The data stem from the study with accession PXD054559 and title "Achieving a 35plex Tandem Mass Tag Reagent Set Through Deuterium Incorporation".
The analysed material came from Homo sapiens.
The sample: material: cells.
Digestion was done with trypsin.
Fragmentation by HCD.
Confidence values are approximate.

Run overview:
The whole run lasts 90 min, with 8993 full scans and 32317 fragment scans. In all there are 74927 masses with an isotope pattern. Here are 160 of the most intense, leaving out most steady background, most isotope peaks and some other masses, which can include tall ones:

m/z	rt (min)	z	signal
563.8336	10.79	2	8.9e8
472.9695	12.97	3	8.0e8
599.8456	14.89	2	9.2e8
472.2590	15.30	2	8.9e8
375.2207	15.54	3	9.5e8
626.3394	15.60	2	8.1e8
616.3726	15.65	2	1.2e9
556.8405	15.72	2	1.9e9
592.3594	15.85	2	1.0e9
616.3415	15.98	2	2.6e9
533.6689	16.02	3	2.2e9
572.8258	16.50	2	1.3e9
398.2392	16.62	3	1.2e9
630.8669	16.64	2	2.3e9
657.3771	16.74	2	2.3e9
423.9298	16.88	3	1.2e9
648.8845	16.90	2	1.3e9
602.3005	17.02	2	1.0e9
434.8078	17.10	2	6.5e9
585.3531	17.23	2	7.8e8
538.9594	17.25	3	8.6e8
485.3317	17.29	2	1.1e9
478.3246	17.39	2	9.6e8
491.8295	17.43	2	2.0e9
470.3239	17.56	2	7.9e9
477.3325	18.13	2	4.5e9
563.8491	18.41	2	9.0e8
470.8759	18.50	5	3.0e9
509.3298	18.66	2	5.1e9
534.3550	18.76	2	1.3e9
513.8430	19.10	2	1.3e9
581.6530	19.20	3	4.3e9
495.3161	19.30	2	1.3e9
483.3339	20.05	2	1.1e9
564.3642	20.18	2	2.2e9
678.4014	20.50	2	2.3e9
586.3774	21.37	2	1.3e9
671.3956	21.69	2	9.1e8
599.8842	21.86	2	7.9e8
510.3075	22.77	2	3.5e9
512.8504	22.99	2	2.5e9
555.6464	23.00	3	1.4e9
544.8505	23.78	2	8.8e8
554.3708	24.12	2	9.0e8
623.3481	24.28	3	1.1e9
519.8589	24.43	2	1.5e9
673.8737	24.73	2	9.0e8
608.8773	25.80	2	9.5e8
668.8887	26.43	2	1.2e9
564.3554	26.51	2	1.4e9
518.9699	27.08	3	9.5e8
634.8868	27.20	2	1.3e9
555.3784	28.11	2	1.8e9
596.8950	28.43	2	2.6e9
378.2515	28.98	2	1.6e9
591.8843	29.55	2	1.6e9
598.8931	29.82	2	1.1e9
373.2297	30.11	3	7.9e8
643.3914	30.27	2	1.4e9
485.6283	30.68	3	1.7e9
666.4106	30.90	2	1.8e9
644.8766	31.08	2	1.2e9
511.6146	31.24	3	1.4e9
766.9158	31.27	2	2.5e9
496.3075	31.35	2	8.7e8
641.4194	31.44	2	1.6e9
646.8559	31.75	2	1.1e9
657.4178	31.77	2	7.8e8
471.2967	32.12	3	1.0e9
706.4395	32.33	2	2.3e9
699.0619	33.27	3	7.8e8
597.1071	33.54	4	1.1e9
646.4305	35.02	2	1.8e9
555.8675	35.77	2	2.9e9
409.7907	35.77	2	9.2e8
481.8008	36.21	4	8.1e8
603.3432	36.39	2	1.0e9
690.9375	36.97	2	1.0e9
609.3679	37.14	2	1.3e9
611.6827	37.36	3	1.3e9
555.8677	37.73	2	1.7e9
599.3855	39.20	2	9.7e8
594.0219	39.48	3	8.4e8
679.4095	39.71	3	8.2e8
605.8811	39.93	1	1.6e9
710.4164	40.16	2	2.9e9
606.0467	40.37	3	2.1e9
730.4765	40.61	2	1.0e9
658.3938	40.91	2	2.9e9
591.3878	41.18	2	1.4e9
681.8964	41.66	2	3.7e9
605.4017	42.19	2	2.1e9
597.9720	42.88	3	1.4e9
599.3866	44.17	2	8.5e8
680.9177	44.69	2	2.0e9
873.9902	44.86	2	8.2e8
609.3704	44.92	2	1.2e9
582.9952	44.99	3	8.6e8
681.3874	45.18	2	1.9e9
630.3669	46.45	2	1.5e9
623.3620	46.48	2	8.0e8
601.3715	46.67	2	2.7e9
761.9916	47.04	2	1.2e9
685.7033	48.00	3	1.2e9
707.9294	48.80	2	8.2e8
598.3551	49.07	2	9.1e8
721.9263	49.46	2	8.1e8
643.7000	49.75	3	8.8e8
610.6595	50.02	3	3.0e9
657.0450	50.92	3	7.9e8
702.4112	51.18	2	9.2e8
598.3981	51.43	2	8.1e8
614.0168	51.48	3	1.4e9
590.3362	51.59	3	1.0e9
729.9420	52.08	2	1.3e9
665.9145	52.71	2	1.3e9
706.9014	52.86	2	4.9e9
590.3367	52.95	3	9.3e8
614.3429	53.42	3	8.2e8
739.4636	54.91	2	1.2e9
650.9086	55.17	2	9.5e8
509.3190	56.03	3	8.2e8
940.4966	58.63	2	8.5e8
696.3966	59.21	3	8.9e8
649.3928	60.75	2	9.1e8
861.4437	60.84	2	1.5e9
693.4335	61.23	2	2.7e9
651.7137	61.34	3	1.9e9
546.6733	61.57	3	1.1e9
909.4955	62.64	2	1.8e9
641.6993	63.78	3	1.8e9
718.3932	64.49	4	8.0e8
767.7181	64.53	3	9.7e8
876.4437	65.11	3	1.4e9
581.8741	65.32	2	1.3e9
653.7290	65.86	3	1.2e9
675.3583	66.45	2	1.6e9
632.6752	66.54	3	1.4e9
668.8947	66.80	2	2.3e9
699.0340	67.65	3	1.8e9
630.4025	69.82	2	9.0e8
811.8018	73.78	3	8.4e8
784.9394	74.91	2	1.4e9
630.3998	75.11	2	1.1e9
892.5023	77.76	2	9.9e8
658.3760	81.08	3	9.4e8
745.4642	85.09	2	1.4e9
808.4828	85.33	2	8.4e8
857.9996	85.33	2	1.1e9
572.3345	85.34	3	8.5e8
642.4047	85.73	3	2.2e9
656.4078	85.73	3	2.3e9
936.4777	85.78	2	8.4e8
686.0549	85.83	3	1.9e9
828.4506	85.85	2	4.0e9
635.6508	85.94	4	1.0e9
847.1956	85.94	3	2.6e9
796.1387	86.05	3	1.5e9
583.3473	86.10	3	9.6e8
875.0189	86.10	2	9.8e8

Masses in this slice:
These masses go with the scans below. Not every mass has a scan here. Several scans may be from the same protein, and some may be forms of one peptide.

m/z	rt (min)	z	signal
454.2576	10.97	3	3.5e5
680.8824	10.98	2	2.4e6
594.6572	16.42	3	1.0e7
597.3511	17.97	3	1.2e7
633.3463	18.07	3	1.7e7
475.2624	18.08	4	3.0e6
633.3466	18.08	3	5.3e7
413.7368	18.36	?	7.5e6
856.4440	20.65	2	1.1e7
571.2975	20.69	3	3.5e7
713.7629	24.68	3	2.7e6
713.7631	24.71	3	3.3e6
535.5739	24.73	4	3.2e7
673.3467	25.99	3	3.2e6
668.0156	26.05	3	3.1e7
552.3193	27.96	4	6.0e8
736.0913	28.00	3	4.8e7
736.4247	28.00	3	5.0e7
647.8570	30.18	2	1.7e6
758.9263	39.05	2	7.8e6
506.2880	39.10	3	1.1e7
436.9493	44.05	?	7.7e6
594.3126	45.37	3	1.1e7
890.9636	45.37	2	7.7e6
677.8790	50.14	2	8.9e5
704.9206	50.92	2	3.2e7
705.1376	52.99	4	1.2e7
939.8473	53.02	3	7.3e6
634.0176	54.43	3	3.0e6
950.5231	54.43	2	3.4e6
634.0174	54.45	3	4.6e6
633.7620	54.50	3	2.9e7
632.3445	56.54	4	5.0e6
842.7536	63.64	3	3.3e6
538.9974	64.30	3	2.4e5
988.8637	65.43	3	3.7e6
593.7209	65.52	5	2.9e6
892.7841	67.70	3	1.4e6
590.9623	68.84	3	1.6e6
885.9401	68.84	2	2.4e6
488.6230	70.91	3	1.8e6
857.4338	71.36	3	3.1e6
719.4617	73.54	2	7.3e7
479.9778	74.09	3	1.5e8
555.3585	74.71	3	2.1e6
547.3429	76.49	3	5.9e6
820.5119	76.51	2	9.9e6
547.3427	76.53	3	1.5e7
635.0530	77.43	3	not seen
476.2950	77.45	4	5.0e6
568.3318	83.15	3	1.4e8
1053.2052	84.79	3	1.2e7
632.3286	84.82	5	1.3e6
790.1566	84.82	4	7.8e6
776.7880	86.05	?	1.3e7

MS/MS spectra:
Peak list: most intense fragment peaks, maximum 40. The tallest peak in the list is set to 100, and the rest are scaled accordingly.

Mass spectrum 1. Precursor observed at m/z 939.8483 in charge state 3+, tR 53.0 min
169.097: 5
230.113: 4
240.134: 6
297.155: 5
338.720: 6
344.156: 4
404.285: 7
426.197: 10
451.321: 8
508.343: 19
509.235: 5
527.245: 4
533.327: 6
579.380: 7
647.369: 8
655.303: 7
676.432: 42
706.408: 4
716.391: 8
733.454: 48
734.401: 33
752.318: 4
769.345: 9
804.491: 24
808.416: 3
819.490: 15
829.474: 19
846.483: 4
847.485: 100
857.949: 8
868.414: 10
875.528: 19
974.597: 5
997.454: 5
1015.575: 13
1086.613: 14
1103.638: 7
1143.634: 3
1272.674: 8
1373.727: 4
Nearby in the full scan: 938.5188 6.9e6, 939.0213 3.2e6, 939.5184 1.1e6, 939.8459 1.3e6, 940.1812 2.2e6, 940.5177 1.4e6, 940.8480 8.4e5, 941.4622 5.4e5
Peptide: (+304.21)-VENSIPAAGETQNVEVAAGPAGK(+304.21)
Certainty: firm, 99%
Other candidates: none
Labelled peaks: PA internal 169.097, TQ internal 230.113, PAA internal 240.134, PAAG internal 297.155, y4 2+ 338.720, TQN internal 344.156, b1 404.285, PAAGE internal 426.197, y1 451.321, y2 508.343, PAAGET internal 527.245, b2 533.327, y3 579.380, b3 647.369, y4 676.432, a4 706.408, b4-H2O 716.391, y5 733.454, b4 734.401, y6 804.491, a5 819.490, b5-H2O 829.474, b5 847.485, y15-NH3 2+ 857.949, y7 875.528, y8 974.597, b7 1015.575, b8 1086.613, y9 1103.638, b9 1143.634, b10 1272.674, b11 1373.727

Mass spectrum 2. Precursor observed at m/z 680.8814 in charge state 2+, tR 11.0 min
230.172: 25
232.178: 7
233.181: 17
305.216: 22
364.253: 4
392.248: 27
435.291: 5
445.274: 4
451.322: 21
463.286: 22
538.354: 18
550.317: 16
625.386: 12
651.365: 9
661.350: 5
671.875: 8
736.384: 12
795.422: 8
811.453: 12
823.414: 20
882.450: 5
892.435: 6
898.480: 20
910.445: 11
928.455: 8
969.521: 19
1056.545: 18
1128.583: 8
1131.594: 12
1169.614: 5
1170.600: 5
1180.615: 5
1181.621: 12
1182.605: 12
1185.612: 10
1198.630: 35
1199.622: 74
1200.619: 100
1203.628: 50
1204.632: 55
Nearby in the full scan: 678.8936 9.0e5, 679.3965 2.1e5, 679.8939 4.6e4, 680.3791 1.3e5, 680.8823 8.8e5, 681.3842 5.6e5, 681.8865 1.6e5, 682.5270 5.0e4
Peptide: (+304.21)-SASEGSSK(+304.21)
Certainty: firm, 99%
Other candidates: none
Labelled peaks: intact tag 305.216, a1 364.253, b1 392.248, a2 435.291, b2-H2O 445.274, y1 451.322, b2 463.286, y2 538.354, b3 550.317, y3 625.386, b4-H2O 661.350, precursor-H2O 2+ 671.875, b5 736.384, a6 795.422, y5 811.453, b6 823.414, a7 882.450, b7-H2O 892.435, y6 898.480, b7 910.445, y7 969.521

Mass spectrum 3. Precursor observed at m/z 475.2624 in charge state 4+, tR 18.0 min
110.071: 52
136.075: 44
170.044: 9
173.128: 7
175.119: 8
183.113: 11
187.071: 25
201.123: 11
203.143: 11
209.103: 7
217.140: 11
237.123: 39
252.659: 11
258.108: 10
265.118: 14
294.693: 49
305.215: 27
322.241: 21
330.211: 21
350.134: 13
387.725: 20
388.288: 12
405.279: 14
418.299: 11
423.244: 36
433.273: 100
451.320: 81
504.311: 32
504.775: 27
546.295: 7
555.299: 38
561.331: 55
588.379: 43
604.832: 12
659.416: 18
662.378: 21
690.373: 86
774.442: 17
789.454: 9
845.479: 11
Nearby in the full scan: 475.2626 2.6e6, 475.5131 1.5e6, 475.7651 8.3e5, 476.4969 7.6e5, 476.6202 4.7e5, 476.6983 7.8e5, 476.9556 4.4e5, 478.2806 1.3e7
Peptide: (+304.21)-QAGEVTYADAHK(+304.21)
Certainty: firm, 99%
Other candidates: none
Labelled peaks: imm(H) 110.071, imm(Y) 136.075, VT-CO internal 173.128, VT-H2O internal 183.113, GE internal 187.071, VT internal 201.123, AH internal 209.103, TY-CO internal 237.123, AGE internal 258.108, TY internal 265.118, y2 2+ 294.693, intact tag 305.215, y3 2+ 330.211, YAD internal 350.134, y4 2+ 387.725, a1 405.279, y5 2+ 423.244, b1 433.273, y1 451.320, b2 504.311, y6 2+ 504.775, y7-H2O 2+ 546.295, y7 2+ 555.299, b3 561.331, y2 588.379, y8 2+ 604.832, y3 659.416, a4 662.378, b4 690.373, y4 774.442, y5 845.479

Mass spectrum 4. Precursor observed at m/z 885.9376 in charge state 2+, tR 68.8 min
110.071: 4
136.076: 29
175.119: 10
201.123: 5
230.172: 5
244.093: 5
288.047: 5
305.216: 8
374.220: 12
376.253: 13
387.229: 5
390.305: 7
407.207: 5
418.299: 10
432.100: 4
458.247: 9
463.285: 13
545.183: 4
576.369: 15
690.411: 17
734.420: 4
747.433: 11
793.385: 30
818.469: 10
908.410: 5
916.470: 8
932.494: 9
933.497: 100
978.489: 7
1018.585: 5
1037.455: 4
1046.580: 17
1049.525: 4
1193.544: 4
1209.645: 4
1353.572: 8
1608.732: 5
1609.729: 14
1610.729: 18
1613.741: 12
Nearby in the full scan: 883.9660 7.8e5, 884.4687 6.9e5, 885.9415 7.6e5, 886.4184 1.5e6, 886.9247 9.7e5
Peptide: (+304.21)-IC(+57.02)GVEDAVSEMTR
Certainty: firm, 99%
Other candidates: none
Labelled peaks: y1 175.119, intact tag 305.216, a1 390.305, y3 407.207, b1 418.299, b4 734.420, y7 793.385, y8 908.410, b6 978.489, y9 1037.455, b7 1049.525, y11 1193.544, y12 1353.572

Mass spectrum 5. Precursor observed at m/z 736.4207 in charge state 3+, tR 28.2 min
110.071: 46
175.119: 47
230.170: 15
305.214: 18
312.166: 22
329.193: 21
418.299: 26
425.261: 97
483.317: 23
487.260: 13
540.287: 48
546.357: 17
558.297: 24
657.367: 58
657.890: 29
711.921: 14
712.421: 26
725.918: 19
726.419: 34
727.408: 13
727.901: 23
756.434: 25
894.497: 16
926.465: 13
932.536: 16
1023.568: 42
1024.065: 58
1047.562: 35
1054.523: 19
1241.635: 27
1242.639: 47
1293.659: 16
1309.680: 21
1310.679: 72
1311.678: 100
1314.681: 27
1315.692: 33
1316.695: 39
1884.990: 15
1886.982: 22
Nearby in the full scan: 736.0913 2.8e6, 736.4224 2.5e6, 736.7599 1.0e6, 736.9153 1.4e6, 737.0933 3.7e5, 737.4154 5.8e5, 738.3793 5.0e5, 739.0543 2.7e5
Peptide: (+304.21)-K(+304.21)LDYGQHVVAGTPGR with an M+1 precursor
Certainty: tentative, 45%
Other candidates: (+304.21)-K(+304.21)LDYGQ(+0.98)HVVAGTPGR, tentative, 40%
Labelled peaks (best match): imm(H) 110.071, y1 175.119, intact tag 305.214, y3-NH3 312.166, y3 329.193, b3 2+ 483.317, y5 487.260, y6-H2O 540.287, y6 558.297, y7 657.367, b7 2+ 725.918, b7 2+ 13C 726.419, y8 756.434, y12 1241.635, y12 13C 1242.639

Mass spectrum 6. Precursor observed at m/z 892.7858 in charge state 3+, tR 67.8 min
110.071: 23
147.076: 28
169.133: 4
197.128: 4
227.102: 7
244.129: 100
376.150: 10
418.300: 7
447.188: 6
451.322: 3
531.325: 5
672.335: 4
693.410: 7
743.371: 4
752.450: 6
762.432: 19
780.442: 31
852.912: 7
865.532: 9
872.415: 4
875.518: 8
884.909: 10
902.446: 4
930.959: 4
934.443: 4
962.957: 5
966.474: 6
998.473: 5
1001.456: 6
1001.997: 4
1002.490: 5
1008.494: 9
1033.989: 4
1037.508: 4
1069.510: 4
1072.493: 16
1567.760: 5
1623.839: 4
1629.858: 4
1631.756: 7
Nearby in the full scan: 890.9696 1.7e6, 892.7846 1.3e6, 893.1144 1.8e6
Peptide: (+304.21)-M(+15.99)GYAEEAPYDAIHVGAAAPVVPQ
Certainty: firm, 99%
Other candidates: none
Labelled peaks: imm(H) 110.071, y1 147.076, PV-CO internal 169.133, PV internal 197.128, y2-NH3 227.102, y2 244.129, PYD internal 376.150, APYD internal 447.188, b3 672.335, b4 743.371, b5 872.415, b13 2+ 884.909, b14 2+ 934.443, b15 2+ 962.957, b16 2+ 998.473, b6 1001.456, b7-CH4SO 1008.494, b17 2+ 1033.989, b18 2+ 1069.510, b7 1072.493, b12-CH4SO 1567.760, b12 1631.756

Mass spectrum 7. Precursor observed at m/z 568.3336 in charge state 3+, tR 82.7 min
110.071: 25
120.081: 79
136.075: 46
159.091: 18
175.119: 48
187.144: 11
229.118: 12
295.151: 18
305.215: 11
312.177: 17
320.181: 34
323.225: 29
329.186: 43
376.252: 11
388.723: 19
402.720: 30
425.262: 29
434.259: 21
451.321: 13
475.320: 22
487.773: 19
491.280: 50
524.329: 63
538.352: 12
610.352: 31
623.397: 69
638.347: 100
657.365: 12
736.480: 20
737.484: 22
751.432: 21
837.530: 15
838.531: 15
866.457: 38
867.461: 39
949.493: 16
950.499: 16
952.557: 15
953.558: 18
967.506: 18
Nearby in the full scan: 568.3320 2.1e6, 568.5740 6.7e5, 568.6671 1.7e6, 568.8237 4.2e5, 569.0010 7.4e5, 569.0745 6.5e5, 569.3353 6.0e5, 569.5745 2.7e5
Peptide: (+304.21)-EGFLDTLVVLHR
Certainty: firm, 99%
Other candidates: none
Labelled peaks: imm(H) 110.071, imm(F) 120.081, y1 175.119, LD internal 229.118, y2-NH3 295.151, intact tag 305.215, y2 312.177, y3 425.262, b1 434.259, b2 491.280, y4 524.329, a3 610.352, y5 623.397, b3 638.347, y6 736.480, b4 751.432, y7 837.530, y7 13C 838.531, b5 866.457, b5 13C 867.461, b6-H2O 949.493, b6-H2O 13C 950.499, y8 952.557, y8 13C 953.558, b6 967.506

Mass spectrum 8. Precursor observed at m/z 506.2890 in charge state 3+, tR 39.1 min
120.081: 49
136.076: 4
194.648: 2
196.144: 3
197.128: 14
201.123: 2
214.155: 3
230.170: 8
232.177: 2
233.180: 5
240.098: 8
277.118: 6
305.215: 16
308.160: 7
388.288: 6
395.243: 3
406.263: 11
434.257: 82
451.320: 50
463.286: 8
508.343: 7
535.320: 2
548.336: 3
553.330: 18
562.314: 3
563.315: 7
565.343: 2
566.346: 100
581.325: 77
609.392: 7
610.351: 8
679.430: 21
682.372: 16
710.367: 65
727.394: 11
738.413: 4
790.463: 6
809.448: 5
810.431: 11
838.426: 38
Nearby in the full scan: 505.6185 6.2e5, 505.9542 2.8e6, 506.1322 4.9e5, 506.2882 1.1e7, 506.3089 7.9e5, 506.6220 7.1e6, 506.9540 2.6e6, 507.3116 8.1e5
Peptide: (+304.21)-EFEQIDK(+304.21)
Certainty: firm, 99%
Other candidates: none
Labelled peaks: imm(F) 120.081, FE internal 277.118, intact tag 305.215, y4-H2O 2+ 395.243, a1 406.263, b1 434.257, y1 451.320, y2-H2O 548.336, a2 553.330, b2-H2O 563.315, y2 566.346, b2 581.325, y3 679.430, a3 682.372, b3 710.367, y4-NH3 790.463, a4 810.431, b4 838.426

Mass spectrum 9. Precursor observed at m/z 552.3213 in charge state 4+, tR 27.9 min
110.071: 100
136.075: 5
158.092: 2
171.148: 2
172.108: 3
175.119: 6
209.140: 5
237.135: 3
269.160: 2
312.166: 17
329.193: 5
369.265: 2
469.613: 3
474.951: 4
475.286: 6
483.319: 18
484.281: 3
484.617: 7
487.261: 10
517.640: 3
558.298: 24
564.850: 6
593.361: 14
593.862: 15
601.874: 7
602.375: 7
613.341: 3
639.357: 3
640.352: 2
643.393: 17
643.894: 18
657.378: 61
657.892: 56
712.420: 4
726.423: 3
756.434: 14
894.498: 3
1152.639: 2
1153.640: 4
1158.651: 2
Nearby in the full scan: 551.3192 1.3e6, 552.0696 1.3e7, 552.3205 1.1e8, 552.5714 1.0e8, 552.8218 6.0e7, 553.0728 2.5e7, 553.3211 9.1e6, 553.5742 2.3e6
Peptide: (+304.21)-K(+304.21)LDYGQHVVAGTPGR
Certainty: firm, 99%
Other candidates: none
Labelled peaks: imm(H) 110.071, imm(Y) 136.075, y1-NH3 158.092, y1 175.119, HV-CO internal 209.140, HV internal 237.135, y3-NH3 312.166, y3 329.193, b1 2+ 369.265, b3 2+ 483.319, b7 3+ 484.281, y5 487.261, y6 558.298, b4 2+ 564.850, b5 2+ 593.361, b5 2+ 13C 593.862, y7-H2O 639.357, y7-NH3 640.352, y7 657.378, y8 756.434

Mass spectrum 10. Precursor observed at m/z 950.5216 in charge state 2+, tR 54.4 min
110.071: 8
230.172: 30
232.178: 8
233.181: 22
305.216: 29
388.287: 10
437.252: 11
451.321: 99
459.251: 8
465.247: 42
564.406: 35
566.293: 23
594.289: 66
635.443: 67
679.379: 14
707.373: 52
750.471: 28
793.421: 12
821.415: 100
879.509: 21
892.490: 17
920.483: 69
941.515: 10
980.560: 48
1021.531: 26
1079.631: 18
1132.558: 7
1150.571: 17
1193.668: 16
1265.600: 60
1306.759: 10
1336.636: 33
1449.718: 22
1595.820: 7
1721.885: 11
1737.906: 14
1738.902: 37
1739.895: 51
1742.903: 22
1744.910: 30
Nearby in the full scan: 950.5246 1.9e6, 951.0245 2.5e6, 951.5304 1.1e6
Peptide: (+304.21)-C(+57.02)ELNVTEDALK(+304.21)
Certainty: firm, 99%
Other candidates: none
Labelled peaks: intact tag 305.216, a1 437.252, y1 451.321, b1 465.247, y2 564.406, a2 566.293, b2 594.289, y3 635.443, a3 679.379, b3 707.373, y4 750.471, a4 793.421, b4 821.415, y5 879.509, a5 892.490, b5 920.483, precursor-H2O 2+ 941.515, y6 980.560, b6 1021.531, y7 1079.631, b7-H2O 1132.558, b7 1150.571, y8 1193.668, b8 1265.600, y9 1306.759, b9 1336.636, b10 1449.718

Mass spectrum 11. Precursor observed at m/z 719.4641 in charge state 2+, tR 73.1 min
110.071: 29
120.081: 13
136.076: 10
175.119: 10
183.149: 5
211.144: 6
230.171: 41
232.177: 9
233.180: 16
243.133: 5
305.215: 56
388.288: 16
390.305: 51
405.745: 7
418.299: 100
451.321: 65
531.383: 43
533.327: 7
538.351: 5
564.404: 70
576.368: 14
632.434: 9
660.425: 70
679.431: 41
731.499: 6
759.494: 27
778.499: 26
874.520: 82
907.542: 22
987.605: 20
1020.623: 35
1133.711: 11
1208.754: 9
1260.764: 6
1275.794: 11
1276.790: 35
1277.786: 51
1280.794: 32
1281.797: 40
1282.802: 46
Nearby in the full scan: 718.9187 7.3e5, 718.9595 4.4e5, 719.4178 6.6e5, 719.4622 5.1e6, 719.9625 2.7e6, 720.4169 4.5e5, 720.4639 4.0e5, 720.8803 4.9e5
Peptide: (+304.21)-ILEVDLK(+304.21)
Certainty: tentative, 50%
Other candidates: (+304.21)-LLEVDLK(+304.21), tentative, 50%
Labelled peaks (best match): LE internal 243.133, intact tag 305.215, a1 390.305, b1 418.299, y1 451.321, b2 531.383, y2 564.404, a3 632.434, b3 660.425, y3 679.431, a4 731.499, b4 759.494, y4 778.499, b5 874.520, y5 907.542, b6 987.605, y6 1020.623

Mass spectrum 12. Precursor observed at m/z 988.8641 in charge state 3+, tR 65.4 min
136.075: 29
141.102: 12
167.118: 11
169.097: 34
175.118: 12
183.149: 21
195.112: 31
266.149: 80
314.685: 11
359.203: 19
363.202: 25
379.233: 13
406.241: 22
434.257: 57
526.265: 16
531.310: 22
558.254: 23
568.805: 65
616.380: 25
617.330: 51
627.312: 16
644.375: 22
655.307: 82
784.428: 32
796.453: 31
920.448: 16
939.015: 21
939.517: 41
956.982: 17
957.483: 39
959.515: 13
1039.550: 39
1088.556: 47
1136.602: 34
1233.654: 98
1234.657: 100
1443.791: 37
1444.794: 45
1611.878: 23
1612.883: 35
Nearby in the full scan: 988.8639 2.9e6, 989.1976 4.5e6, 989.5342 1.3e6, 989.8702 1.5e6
Peptide: (+304.21)-EPPPAYEPPAPAPLPPPSAPSLQPSR
Certainty: firm, 99%
Other candidates: none
Labelled peaks: imm(Y) 136.075, PA-CO internal 141.102, PP-CO internal 167.118, PA internal 169.097, y1 175.118, PP internal 195.112, PPA internal 266.149, y3 359.203, PPPA internal 363.202, PAPL internal 379.233, b1 434.257, PPPAY internal 526.265, b2 531.310, PPAYE internal 558.254, y11 2+ 568.805, y12 2+ 617.330, PPPAYE internal 655.307, y7 784.428, b5 796.453, y19 2+ 939.015, y19 2+ 13C 939.517, b6 959.515, y10 1039.550, b7 1088.556, y11 1136.602, y12 1233.654, y12 13C 1234.657, y14 1443.791, y14 13C 1444.794, y16 1611.878, y16 13C 1612.883

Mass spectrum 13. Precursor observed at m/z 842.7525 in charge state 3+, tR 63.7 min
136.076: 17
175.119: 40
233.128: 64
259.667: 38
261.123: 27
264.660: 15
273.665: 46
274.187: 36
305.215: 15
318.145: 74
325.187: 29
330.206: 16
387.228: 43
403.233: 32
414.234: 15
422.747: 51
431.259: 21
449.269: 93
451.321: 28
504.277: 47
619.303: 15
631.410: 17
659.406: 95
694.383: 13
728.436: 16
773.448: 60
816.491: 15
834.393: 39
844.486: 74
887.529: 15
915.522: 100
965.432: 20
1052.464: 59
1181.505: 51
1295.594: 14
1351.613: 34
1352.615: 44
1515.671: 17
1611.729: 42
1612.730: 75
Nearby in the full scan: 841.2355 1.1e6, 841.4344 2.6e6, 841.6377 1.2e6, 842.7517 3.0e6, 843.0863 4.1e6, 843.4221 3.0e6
Peptide: (+304.21)-GSPLNAAPYGIESMSQDTEVR
Certainty: firm, 99%
Other candidates: none
Labelled peaks: imm(Y) 136.076, y1 175.119, PY-CO internal 233.128, PY internal 261.123, y2 274.187, intact tag 305.215, PYG internal 318.145, PLN internal 325.187, y3 403.233, b2-H2O 431.259, b2 449.269, y4 504.277, y5 619.303, a4 631.410, b4 659.406, b5 773.448, a6 816.491, y7 834.393, b6 844.486, a7 887.529, b7 915.522, y8 965.432, y9 1052.464, y10 1181.505, y12 1351.613, y12 13C 1352.615, y14 1611.729, y14 13C 1612.730

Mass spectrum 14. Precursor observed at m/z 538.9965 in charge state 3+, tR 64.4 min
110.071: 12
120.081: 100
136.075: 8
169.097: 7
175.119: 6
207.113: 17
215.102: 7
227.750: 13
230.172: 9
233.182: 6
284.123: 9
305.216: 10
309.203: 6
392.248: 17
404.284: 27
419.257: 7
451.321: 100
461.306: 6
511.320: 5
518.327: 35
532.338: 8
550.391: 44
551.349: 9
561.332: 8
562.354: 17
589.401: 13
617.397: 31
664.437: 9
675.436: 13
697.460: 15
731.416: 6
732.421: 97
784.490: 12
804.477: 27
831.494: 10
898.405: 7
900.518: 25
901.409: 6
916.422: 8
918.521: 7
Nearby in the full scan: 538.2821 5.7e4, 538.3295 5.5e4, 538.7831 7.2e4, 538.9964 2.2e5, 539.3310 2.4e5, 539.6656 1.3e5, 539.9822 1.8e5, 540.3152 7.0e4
Peptide: (+304.21)-VGGVDVSFVK(+304.21)
Certainty: firm, 99%
Other candidates: none
Labelled peaks: imm(F) 120.081, VD internal 215.102, intact tag 305.216, b1 404.284, y1 451.321, b2 461.306, b3 518.327, y2 550.391, a4 589.401, b4 617.397, y3 697.460, b5 732.421, y4 784.490, b6 831.494, b7-H2O 900.518, b7 918.521

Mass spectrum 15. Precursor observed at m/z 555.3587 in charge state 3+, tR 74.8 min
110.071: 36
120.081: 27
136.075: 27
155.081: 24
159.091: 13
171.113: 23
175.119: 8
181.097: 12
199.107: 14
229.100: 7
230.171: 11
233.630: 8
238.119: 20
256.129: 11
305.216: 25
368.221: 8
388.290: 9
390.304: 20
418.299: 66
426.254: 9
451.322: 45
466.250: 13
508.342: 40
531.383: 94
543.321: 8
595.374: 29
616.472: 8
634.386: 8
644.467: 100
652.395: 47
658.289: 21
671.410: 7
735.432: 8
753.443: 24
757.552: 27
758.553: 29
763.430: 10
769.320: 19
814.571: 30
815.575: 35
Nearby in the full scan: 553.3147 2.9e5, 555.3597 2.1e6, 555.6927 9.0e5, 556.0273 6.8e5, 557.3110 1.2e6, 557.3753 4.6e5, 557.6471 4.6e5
Peptide: (+304.21)-ILLLGPTGSGK(+304.21)
Certainty: firm, 99%
Other candidates: none
Labelled peaks: GP internal 155.081, LG internal 171.113, PT-H2O internal 181.097, PT internal 199.107, GPT-H2O internal 238.119, GPT internal 256.129, intact tag 305.216, y5-H2O 2+ 368.221, a1 390.304, b1 418.299, y1 451.322, y2 508.342, b2 531.383, y3 595.374, a3 616.472, y4-H2O 634.386, b3 644.467, y4 652.395, y5-H2O 735.432, y5 753.443, b4 757.552, b5 814.571

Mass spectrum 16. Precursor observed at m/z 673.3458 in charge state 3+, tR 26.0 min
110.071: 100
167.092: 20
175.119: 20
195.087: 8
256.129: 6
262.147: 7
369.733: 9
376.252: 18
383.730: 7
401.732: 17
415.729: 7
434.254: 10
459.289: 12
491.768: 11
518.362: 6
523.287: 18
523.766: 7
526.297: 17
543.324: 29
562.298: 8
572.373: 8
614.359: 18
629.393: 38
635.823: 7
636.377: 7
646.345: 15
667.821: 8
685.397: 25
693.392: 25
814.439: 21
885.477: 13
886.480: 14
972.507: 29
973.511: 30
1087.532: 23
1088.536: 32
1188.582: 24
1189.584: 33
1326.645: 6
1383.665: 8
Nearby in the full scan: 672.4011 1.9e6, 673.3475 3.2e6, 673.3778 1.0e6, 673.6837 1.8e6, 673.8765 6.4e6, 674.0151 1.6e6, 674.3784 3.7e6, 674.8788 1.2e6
Peptide: (+304.21)-AM(+15.99)IGHTDSAEAAPGTIR
Certainty: firm, 99%
Other candidates: none
Labelled peaks: imm(H) 110.071, GH-CO internal 167.092, y1 175.119, GH internal 195.087, PGT internal 256.129, b1 376.252, b5 2+ 415.729, b2-CH4SO 459.289, b2 523.287, b7 2+ 523.766, y5-NH3 526.297, y5 543.324, b3-CH4SO 572.373, y6 614.359, b4-CH4SO 629.393, y7 685.397, b4 693.392, y8 814.439, y9 885.477, y9 13C 886.480, y10 972.507, y10 13C 973.511, y11 1087.532, y12 1188.582, y12 13C 1189.584

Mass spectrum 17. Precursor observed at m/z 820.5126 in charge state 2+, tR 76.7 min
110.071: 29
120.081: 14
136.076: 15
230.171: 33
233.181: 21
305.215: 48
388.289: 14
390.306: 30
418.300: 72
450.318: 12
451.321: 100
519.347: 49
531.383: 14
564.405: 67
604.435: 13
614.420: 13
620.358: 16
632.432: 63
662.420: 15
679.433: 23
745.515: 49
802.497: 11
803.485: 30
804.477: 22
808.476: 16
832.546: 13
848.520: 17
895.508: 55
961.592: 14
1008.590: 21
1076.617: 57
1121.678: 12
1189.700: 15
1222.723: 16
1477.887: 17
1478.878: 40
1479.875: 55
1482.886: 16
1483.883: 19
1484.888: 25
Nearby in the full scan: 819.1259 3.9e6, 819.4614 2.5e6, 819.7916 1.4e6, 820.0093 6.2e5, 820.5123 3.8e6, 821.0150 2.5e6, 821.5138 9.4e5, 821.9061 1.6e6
Peptide: (+304.21)-LTLISEDIK(+304.21)
Certainty: firm, 99%
Other candidates: none
Labelled peaks: intact tag 305.215, a1 390.306, b1 418.300, y1 451.321, b2 519.347, y2 564.405, a3 604.435, b3-H2O 614.420, b3 632.432, y3 679.433, b4 745.515, y4 808.476, b5 832.546, y5 895.508, b6 961.592, y6 1008.590, b7 1076.617, y7 1121.678, b8 1189.700, y8 1222.723

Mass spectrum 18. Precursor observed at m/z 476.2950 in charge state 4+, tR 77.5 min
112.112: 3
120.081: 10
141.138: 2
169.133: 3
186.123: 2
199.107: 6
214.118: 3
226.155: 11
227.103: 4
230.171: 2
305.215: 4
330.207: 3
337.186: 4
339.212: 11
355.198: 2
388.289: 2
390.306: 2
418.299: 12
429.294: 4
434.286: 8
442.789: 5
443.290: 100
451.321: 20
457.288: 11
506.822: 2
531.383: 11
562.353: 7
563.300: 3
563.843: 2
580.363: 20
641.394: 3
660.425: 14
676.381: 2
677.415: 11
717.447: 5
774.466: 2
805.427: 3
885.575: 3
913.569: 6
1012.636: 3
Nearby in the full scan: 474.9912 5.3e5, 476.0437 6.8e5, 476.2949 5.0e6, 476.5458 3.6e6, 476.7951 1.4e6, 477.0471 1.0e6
Peptide: (+304.21)-LLEGT(-18.01)IVNVPEK(+304.21)
Certainty: good, 85%
Other candidates: none
Labelled peaks: VN-CO internal 186.123, PE-CO internal 199.107, VN internal 214.118, PE internal 227.103, intact tag 305.215, y3-H2O 2+ 330.207, y3 2+ 339.212, a1 390.306, b1 418.299, y1 451.321, b2 531.383, y2-H2O 562.353, y2 580.363, b3 660.425, y3 677.415, b4 717.447, a6 885.575, b6 913.569, b7 1012.636

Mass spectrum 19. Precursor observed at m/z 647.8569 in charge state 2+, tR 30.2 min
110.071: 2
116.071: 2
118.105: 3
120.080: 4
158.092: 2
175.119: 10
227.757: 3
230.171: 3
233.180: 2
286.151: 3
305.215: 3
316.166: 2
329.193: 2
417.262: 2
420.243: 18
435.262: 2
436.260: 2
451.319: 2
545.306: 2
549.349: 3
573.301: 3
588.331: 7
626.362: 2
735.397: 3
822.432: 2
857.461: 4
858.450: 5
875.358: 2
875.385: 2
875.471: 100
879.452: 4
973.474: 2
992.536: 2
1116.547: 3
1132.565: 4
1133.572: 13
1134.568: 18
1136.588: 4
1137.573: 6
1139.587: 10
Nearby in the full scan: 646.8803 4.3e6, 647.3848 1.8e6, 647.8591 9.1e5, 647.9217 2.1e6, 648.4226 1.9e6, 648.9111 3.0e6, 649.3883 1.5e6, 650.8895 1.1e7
Peptide: (+304.21)-DPAFSGLQR
Certainty: firm, 99%
Other candidates: none
Labelled peaks: imm(F) 120.080, y1-NH3 158.092, y1 175.119, y2-NH3 286.151, intact tag 305.215, PAF internal 316.166, b1 420.243, PAFSGL internal 573.301, b3 588.331, b4 735.397, b5 822.432, y8-H2O 857.461, y8-NH3 858.450, y8 875.471, b6 879.452, b7 992.536

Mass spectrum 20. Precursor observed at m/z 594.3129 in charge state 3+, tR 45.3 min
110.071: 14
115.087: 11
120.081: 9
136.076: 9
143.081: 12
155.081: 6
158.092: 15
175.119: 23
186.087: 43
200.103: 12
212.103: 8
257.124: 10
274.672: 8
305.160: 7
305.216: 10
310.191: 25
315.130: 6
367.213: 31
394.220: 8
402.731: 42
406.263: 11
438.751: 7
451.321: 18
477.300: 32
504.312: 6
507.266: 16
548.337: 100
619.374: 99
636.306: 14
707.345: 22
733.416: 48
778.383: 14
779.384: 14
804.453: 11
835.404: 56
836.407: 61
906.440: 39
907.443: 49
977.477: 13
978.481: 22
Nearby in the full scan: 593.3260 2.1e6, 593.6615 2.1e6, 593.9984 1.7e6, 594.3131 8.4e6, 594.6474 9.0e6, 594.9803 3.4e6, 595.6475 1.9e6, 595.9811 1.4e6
Peptide: (+304.21)-TAAANAAAGAAENAFR
Certainty: firm, 99%
Other candidates: none
Labelled peaks: AA-CO internal 115.087, imm(F) 120.081, AA internal 143.081, y1-NH3 158.092, y1 175.119, AN internal 186.087, AAG internal 200.103, AAN internal 257.124, y2-NH3 305.160, intact tag 305.216, AEN internal 315.130, b1 406.263, b2 477.300, y4 507.266, b3 548.337, b4 619.374, y5 636.306, y6 707.345, b5 733.416, y7 778.383, y7 13C 779.384, b6 804.453, y8 835.404, y9 906.440, y10 977.477

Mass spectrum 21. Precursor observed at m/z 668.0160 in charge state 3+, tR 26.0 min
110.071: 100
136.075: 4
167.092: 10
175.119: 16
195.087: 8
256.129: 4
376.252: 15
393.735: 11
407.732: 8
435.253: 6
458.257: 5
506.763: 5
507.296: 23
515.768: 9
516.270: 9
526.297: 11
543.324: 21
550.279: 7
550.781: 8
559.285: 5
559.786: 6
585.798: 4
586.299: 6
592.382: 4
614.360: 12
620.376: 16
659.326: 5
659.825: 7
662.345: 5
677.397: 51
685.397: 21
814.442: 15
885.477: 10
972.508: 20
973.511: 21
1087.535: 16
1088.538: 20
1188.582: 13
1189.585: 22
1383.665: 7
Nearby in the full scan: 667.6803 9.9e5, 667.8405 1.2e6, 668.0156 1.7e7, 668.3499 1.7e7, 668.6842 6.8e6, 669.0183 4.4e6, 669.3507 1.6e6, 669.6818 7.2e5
Relative to scan 16, this peptide measures about 15.99 Da lighter. Recurring here: scan 16's b1, y1, y5, y6, y7, y9, y10 and y11. Shifted by that mass, divided by the ion's charge: scan 16's b2 to 507.296, b4 to 677.397, b5 2+ to 407.732, b7 2+ to 515.768.
Peptide: (+304.21)-AMIGHTDSAEAAPGTIR
Certainty: firm, 99%
Other candidates: none
Labelled peaks: imm(H) 110.071, GH-CO internal 167.092, y1 175.119, GH internal 195.087, PGT internal 256.129, b1 376.252, b5 2+ 407.732, b6 2+ 458.257, b7-H2O 2+ 506.763, b2 507.296, b7 2+ 515.768, b7 2+ 13C 516.270, y5-NH3 526.297, y5 543.324, b8-H2O 2+ 550.279, b8-H2O 2+ 13C 550.781, b8 2+ 559.285, b8 2+ 13C 559.786, b9-H2O 2+ 585.798, a3 592.382, y6 614.360, b3 620.376, b10 2+ 659.326, b10 2+ 13C 659.825, precursor-NH3 3+ 662.345, b4 677.397, y7 685.397, y9 885.477, y10 972.508, y10 13C 973.511, y11 1087.535, y11 13C 1088.538

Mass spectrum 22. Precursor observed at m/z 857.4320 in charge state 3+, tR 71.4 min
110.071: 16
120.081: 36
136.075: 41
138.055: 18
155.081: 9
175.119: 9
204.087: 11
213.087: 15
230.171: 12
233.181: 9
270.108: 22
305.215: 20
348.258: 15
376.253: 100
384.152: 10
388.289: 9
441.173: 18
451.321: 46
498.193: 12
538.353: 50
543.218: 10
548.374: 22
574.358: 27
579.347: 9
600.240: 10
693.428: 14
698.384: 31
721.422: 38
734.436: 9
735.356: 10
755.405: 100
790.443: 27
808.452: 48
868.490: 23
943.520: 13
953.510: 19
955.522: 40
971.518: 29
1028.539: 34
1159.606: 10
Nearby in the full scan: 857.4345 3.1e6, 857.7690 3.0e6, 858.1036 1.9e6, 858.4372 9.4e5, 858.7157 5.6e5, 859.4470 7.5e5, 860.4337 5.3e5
Peptide: (+304.21)-APTFSYGPDGNGFSLGC(+57.02)SK(+304.21)
Certainty: firm, 99%
Other candidates: none
Labelled peaks: imm(F) 120.081, imm(Y) 136.075, GP internal 155.081, PD internal 213.087, GPD internal 270.108, intact tag 305.215, a1 348.258, b1 376.253, PDGN internal 384.152, PDGNG internal 441.173, y1 451.321, y2 538.353, b3 574.358, a4 693.428, y3 698.384, b4 721.422, y4 755.405, b5-H2O 790.443, b5 808.452, y5 868.490, a6 943.520, b6-H2O 953.510, y6 955.522, b6 971.518, b7 1028.539, y8 1159.606

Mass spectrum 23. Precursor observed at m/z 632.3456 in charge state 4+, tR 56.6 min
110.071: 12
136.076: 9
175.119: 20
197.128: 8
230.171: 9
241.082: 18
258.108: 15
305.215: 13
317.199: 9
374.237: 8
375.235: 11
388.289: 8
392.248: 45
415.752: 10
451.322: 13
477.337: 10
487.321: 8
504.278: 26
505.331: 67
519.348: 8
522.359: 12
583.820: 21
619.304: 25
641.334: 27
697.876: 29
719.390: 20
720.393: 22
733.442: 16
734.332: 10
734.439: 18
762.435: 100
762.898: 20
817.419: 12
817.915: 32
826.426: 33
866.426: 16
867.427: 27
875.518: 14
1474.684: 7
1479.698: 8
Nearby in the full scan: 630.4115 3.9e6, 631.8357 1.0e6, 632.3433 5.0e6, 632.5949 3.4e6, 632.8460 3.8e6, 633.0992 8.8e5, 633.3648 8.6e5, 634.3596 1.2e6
Peptide: (+304.21)-SIQEIQELDK(+304.21)DDESLR
Certainty: firm, 99%
Other candidates: none
Labelled peaks: y1 175.119, QE internal 258.108, intact tag 305.215, y3 375.235, b1 392.248, a2 477.337, b2-H2O 487.321, y4 504.278, b2 505.331, y7 2+ 583.820, y5 619.304, y8 2+ 641.334, y9 2+ 697.876, y6 734.332, a4 734.439, b4 762.435, y11-H2O 2+ 817.419, y11-NH3 2+ 817.915, y11 2+ 826.426, b5 875.518

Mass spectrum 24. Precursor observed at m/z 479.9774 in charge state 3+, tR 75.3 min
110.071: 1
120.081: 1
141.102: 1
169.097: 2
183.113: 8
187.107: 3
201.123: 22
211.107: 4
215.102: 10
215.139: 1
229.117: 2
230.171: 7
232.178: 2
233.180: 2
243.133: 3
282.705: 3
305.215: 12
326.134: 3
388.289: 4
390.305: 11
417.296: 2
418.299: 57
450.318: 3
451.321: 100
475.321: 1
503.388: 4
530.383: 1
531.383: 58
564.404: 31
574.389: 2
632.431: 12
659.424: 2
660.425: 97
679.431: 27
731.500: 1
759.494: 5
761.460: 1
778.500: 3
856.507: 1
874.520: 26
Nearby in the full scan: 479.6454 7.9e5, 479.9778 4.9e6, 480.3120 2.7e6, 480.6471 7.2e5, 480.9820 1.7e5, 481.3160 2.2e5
Peptide: (+304.21)-ILEVDLK(+304.21)
Certainty: tentative, 50%
Other candidates: (+304.21)-LLEVDLK(+304.21), tentative, 50%
Labelled peaks (best match): VD-CO internal 187.107, EV-CO internal 201.123, EV-H2O internal 211.107, VD internal 215.102, LE-CO internal 215.139, EV internal 229.117, LE internal 243.133, y2 2+ 282.705, intact tag 305.215, a1 390.305, b1 418.299, y1 451.321, a2 503.388, b2 531.383, y2 564.404, a3 632.431, b3 660.425, y3 679.431, a4 731.500, b4 759.494, y4 778.500, b5-H2O 856.507, b5 874.520

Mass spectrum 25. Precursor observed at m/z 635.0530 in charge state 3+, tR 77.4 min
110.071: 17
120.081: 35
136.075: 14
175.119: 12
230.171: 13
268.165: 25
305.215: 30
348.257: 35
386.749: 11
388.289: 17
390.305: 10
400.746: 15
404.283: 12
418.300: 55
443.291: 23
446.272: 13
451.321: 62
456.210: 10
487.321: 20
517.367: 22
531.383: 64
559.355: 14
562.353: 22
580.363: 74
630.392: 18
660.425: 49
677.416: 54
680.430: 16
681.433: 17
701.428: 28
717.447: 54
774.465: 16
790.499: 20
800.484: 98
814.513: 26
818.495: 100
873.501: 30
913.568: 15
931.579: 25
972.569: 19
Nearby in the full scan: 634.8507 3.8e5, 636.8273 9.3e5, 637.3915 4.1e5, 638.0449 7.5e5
Compared with scan 18, the neutral mass is about 0.99 Da heavier. The peaks in common include scan 18's b1, b2, b3, b4, y1, y2 and y3.
Peptide: (+304.21)-LLEGTIVN(-17.03)VPEK(+304.21)
Certainty: fair, 75%
Other candidates: none
Labelled peaks: intact tag 305.215, a1 390.305, b1 418.300, y1 451.321, b2 531.383, y2-H2O 562.353, y2 580.363, b3 660.425, y3 677.416, b4 717.447, a5 790.499, b5-H2O 800.484, b5 818.495, y5 873.501, b6-H2O 913.568, b6 931.579, y6 972.569

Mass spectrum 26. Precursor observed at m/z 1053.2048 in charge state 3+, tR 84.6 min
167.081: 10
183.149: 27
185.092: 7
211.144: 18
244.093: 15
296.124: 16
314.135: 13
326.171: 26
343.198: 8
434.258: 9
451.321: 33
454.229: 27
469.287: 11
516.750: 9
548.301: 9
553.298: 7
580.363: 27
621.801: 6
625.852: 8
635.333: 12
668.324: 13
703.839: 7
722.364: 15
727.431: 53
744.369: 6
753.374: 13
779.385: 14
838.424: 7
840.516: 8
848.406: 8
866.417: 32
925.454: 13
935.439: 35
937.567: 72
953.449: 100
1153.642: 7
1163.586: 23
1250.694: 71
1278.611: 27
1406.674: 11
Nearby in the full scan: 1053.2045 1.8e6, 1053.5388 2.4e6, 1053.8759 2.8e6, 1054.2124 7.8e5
Peptide: (+304.21)-ENSSGSSPLDQVDSSLPSEPIFEK(+304.21)
Certainty: firm, 99%
Other candidates: none
Labelled peaks: SP-H2O internal 167.081, PL-CO internal 183.149, SP internal 185.092, PL internal 211.144, DQ internal 244.093, PSE-H2O internal 296.124, PSE internal 314.135, PLD internal 326.171, b1 434.258, y1 451.321, PLDQ internal 454.229, y5 2+ 469.287, b2 548.301, PLDQV internal 553.298, y2 580.363, y8 2+ 625.852, b3 635.333, PLDQVD internal 668.324, b4 722.364, y3 727.431, b5 779.385, a6 838.424, y4 840.516, b6-H2O 848.406, b6 866.417, a7 925.454, b7-H2O 935.439, y5 937.567, b7 953.449, y7 1153.642, b9 1163.586, y8 1250.694, b10 1278.611, b11 1406.674

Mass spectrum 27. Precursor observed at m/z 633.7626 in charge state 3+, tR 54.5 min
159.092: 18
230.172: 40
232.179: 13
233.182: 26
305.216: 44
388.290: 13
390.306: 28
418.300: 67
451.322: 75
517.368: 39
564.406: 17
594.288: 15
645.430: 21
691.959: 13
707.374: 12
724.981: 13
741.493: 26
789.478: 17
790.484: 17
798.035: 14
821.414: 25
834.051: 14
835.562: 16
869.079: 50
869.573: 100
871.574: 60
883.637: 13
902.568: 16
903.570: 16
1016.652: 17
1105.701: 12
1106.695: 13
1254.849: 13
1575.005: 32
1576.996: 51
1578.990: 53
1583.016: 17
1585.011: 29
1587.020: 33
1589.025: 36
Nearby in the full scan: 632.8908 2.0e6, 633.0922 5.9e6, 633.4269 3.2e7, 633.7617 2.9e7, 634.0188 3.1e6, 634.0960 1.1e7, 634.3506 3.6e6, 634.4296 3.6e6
Peptide: (+304.21)-LVQGSILK(+304.21)K(+304.21) with an M+1 precursor
Certainty: good, 85%
Other candidates: none
Labelled peaks: intact tag 305.216, a1 390.306, b1 418.300, y1 451.322, b2 517.368, b3 645.430, b5 789.478, b5 13C 790.484, b6 902.568, b6 13C 903.570

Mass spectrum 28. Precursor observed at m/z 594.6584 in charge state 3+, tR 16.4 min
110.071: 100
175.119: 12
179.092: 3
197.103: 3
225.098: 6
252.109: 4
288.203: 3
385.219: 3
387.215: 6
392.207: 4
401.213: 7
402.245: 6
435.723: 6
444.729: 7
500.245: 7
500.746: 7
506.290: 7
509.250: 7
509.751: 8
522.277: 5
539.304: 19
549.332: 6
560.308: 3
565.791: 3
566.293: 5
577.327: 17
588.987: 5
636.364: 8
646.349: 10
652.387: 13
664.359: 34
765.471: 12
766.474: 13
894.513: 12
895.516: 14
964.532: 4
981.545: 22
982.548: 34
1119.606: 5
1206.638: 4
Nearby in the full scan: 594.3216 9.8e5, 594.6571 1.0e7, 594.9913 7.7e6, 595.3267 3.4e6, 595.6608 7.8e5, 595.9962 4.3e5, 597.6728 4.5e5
Peptide: (+304.21)-SGGASHSELIHNLR
Certainty: firm, 99%
Other candidates: none
Labelled peaks: imm(H) 110.071, y1 175.119, SH-CO internal 197.103, SH internal 225.098, HN internal 252.109, y2 288.203, y3-NH3 385.219, b6-H2O 2+ 392.207, b6 2+ 401.213, y3 402.245, b7-H2O 2+ 435.723, b7 2+ 444.729, b8-H2O 2+ 500.245, b8-H2O 2+ 13C 500.746, b3 506.290, b8 2+ 509.250, b8 2+ 13C 509.751, y4-NH3 522.277, y4 539.304, a4 549.332, b9 2+ 565.791, b9 2+ 13C 566.293, b4 577.327, precursor-NH3 3+ 588.987, a5 636.364, b5-H2O 646.349, y5 652.387, b5 664.359, y6 765.471, y7 894.513, y8 981.545

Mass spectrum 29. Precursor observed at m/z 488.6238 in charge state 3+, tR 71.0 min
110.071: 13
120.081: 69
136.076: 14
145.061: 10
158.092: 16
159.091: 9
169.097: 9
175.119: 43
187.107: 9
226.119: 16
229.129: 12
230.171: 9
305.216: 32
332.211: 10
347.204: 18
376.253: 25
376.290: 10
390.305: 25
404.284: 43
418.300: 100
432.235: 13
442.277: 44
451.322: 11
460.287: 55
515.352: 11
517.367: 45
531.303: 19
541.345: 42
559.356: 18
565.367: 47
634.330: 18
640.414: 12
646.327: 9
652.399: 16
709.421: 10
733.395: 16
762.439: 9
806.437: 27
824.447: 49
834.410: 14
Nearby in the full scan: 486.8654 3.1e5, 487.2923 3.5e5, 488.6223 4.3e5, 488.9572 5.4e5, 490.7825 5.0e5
Peptide: (+304.21)-VLISTDVWAR
Certainty: firm, 99%
Other candidates: none
Labelled peaks: y1-NH3 158.092, imm(W) 159.091, y1 175.119, y2-NH3 229.129, intact tag 305.216, a1 376.290, b1 404.284, y3 432.235, b2 517.367, y4 531.303, y5 646.327, y7 834.410

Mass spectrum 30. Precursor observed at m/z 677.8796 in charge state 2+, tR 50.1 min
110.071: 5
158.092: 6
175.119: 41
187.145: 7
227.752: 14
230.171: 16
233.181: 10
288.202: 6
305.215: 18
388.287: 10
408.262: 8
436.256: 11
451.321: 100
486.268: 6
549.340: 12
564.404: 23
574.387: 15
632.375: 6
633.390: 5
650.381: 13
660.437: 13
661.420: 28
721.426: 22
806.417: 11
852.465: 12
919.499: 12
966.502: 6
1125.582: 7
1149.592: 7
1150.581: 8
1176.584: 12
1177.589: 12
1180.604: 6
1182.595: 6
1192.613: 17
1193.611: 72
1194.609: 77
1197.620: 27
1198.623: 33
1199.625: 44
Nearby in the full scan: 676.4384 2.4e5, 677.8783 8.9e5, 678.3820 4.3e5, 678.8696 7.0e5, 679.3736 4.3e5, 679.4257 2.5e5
Peptide: (+304.21)-MITAMNTIR
Certainty: firm, 99%
Other candidates: none
Labelled peaks: y1-NH3 158.092, y1 175.119, y2 288.202, intact tag 305.215, a1 408.262, b1 436.256, y4-NH3 486.268, b2 549.340, b3-H2O 632.375, b3 650.381, b4 721.426, y7 806.417, b5 852.465, y8 919.499, b6 966.502

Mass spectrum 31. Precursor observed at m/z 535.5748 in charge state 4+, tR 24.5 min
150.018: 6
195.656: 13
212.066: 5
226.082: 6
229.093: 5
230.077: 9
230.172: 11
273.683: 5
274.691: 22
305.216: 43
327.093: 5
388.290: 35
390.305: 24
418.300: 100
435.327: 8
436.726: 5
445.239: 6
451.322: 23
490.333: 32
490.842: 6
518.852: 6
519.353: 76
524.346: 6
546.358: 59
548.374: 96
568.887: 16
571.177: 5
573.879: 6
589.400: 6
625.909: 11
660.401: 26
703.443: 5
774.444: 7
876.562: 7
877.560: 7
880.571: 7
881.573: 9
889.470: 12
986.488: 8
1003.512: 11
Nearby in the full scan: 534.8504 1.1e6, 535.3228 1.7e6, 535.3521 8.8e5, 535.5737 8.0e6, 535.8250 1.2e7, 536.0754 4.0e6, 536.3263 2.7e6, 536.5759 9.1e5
Peptide: (+304.21)-IQNNDNVGK(+304.21)PK(+304.21)
Certainty: firm, 99%
Other candidates: none
Labelled peaks: NN internal 229.093, ND internal 230.077, y2 2+ 274.691, intact tag 305.216, a1 390.305, b1 418.300, y1 451.322, GK(+304.21) internal 490.333, y3 2+ 490.842, y4 2+ 519.353, b2 546.358, y2 548.374, y5 2+ 568.887, VGK(+304.21) internal 589.400, y6 2+ 625.909, b3 660.401, NVGK(+304.21) internal 703.443, b4 774.444, b5 889.470, b6-NH3 986.488, b6 1003.512

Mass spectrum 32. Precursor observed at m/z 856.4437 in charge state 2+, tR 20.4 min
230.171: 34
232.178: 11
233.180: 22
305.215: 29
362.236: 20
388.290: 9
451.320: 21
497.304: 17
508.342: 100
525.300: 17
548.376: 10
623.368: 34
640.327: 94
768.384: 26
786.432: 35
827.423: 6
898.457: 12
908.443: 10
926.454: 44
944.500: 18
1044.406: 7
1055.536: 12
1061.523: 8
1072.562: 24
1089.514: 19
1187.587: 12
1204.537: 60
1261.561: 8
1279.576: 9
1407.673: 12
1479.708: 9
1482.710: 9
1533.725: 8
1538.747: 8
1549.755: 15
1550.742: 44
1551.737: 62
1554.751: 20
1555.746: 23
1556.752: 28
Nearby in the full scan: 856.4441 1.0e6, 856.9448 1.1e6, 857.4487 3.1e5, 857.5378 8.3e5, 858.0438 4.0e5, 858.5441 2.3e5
Peptide: (+304.21)-GYDQSAYDGK(+304.21)
Certainty: firm, 99%
Other candidates: none
Labelled peaks: intact tag 305.215, b1 362.236, y1 451.320, a2 497.304, y2 508.342, b2 525.300, y3 623.368, b3 640.327, b4 768.384, y4 786.432, a6 898.457, b6-H2O 908.443, b6 926.454, y6 944.500, y7-NH3 1055.536, a7 1061.523, y7 1072.562, b7 1089.514, y8 1187.587, b8 1204.537, b9 1261.561

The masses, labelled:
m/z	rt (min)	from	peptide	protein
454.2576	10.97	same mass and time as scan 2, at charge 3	(+304.21)-SASEGSSK(+304.21)	CLPX
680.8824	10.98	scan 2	(+304.21)-SASEGSSK(+304.21)	CLPX
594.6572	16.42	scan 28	(+304.21)-SGGASHSELIHNLR	PCMT1
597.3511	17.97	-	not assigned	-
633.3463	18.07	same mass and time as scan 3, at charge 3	(+304.21)-QAGEVTYADAHK(+304.21)	SRSF4 (or a close relative)
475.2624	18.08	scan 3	(+304.21)-QAGEVTYADAHK(+304.21)	SRSF4 (or a close relative)
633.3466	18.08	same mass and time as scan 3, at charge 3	(+304.21)-QAGEVTYADAHK(+304.21)	SRSF4 (or a close relative)
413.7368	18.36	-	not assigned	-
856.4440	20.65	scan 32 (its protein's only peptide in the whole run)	(+304.21)-GYDQSAYDGK(+304.21)	HLA-C (rests on one peptide)
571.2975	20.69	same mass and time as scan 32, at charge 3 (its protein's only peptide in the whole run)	(+304.21)-GYDQSAYDGK(+304.21)	HLA-C (rests on one peptide)
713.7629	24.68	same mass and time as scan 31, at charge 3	(+304.21)-IQNNDNVGK(+304.21)PK(+304.21)	SRSF4
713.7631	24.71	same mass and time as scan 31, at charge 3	(+304.21)-IQNNDNVGK(+304.21)PK(+304.21)	SRSF4
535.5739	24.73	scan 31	(+304.21)-IQNNDNVGK(+304.21)PK(+304.21)	SRSF4
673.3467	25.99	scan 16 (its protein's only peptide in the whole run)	(+304.21)-AM(+15.99)IGHTDSAEAAPGTIR	NME4 (rests on one peptide)
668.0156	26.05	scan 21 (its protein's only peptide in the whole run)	(+304.21)-AMIGHTDSAEAAPGTIR	NME4 (rests on one peptide)
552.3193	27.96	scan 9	(+304.21)-K(+304.21)LDYGQHVVAGTPGR	EIF4A3
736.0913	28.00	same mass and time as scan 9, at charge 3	(+304.21)-K(+304.21)LDYGQHVVAGTPGR	EIF4A3
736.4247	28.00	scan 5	(+304.21)-K(+304.21)LDYGQHVVAGTPGR with an M+1 precursor (uncertain)	EIF4A3
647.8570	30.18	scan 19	(+304.21)-DPAFSGLQR	ENDOV
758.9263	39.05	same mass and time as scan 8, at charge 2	(+304.21)-EFEQIDK(+304.21)	PTPN1
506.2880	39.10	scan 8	(+304.21)-EFEQIDK(+304.21)	PTPN1
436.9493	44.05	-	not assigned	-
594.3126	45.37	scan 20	(+304.21)-TAAANAAAGAAENAFR	SCAMP3
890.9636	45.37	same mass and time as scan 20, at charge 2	(+304.21)-TAAANAAAGAAENAFR	SCAMP3
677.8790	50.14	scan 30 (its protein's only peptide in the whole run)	(+304.21)-MITAMNTIR	KEAP1 (rests on one peptide)
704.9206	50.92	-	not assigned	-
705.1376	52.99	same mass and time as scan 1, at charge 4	(+304.21)-VENSIPAAGETQNVEVAAGPAGK(+304.21)	SART3
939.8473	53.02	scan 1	(+304.21)-VENSIPAAGETQNVEVAAGPAGK(+304.21)	SART3
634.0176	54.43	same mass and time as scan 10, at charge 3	(+304.21)-C(+57.02)ELNVTEDALK(+304.21)	CLPX
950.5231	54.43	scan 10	(+304.21)-C(+57.02)ELNVTEDALK(+304.21)	CLPX
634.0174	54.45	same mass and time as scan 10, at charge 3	(+304.21)-C(+57.02)ELNVTEDALK(+304.21)	CLPX
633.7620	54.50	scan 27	(+304.21)-LVQGSILK(+304.21)K(+304.21) with an M+1 precursor	-
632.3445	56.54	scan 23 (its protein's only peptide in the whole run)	(+304.21)-SIQEIQELDK(+304.21)DDESLR	ARHGDIA (rests on one peptide)
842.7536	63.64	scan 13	(+304.21)-GSPLNAAPYGIESMSQDTEVR	PTPN1
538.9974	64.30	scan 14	(+304.21)-VGGVDVSFVK(+304.21)	ENDOV
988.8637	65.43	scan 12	(+304.21)-EPPPAYEPPAPAPLPPPSAPSLQPSR	SCAMP3
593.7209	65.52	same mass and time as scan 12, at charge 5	(+304.21)-EPPPAYEPPAPAPLPPPSAPSLQPSR	SCAMP3
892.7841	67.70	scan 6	(+304.21)-M(+15.99)GYAEEAPYDAIHVGAAAPVVPQ	PCMT1
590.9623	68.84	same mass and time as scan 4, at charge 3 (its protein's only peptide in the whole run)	(+304.21)-IC(+57.02)GVEDAVSEMTR	PSPH (rests on one peptide)
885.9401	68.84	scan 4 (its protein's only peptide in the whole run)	(+304.21)-IC(+57.02)GVEDAVSEMTR	PSPH (rests on one peptide)
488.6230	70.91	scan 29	(+304.21)-VLISTDVWAR	EIF4A3
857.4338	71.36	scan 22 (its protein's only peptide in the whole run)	(+304.21)-APTFSYGPDGNGFSLGC(+57.02)SK(+304.21)	ZDHHC20 (rests on one peptide)
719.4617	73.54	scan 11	(+304.21)-ILEVDLK(+304.21) (I or L uncertain)	SRSF4 (or a close relative)
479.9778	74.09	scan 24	(+304.21)-ILEVDLK(+304.21) (I or L uncertain)	SRSF4 (or a close relative)
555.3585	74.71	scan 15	(+304.21)-ILLLGPTGSGK(+304.21)	CLPX
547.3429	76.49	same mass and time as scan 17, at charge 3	(+304.21)-LTLISEDIK(+304.21)	PTPN1
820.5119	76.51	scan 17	(+304.21)-LTLISEDIK(+304.21)	PTPN1
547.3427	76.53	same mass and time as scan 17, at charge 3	(+304.21)-LTLISEDIK(+304.21)	PTPN1
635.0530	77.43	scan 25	(+304.21)-LLEGTIVN(-17.03)VPEK(+304.21) (uncertain)	CLPX, if the peptide is right
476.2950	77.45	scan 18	(+304.21)-LLEGT(-18.01)IVNVPEK(+304.21)	CLPX
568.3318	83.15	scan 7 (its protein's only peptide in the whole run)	(+304.21)-EGFLDTLVVLHR	CDKN2A (or a close relative) (rests on one peptide)
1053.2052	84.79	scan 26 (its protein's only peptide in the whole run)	(+304.21)-ENSSGSSPLDQVDSSLPSEPIFEK(+304.21)	PJA2 (rests on one peptide)
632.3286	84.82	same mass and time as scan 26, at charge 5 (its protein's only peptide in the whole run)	(+304.21)-ENSSGSSPLDQVDSSLPSEPIFEK(+304.21)	PJA2 (rests on one peptide)
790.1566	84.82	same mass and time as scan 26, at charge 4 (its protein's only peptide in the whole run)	(+304.21)-ENSSGSSPLDQVDSSLPSEPIFEK(+304.21)	PJA2 (rests on one peptide)
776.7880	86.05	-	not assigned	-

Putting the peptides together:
- Scans 2, 10, 15 and 18: 4 peptides of ATP-dependent clpX-like chaperone, mitochondrial (CLPX, O76031). These scans cover residues 82-89, 289-299, 387-398 and 538-548 of its 633 residues. Scan 25 may belong here too.
- Scans 3, 11, 24 and 31: 3 peptides of Serine/arginine-rich splicing factor 4 (SRSF4, Q08170). These scans cover residues 28-34, 126-137 and 277-287 of its 494 residues. 2 of the peptides could also come from a close relative.
- Scans 5, 9 and 29: 2 peptides of Eukaryotic initiation factor 4A-III (EIF4A3, P38919). These scans cover residues 152-166 and 330-339 of its 411 residues.
- Scans 6 and 28: 2 peptides of Protein-L-isoaspartate(D-aspartate) O-methyltransferase (PCMT1, P22061). These scans cover residues 5-18 and 145-167 of its 227 residues.
- Scans 8, 13 and 17: 3 peptides of Tyrosine-protein phosphatase non-receptor type 1 (PTPN1, P18031). These scans cover residues 6-12, 142-150 and 351-371 of its 435 residues.
- Scans 12 and 20: 2 peptides of Secretory carrier-associated membrane protein 3 (SCAMP3, O14828). These scans cover residues 48-73 and 330-345 of its 347 residues.
- Scans 14 and 19: 2 peptides of Endonuclease V (ENDOV, Q8N8Q3). These scans cover residues 39-57 of its 282 residues.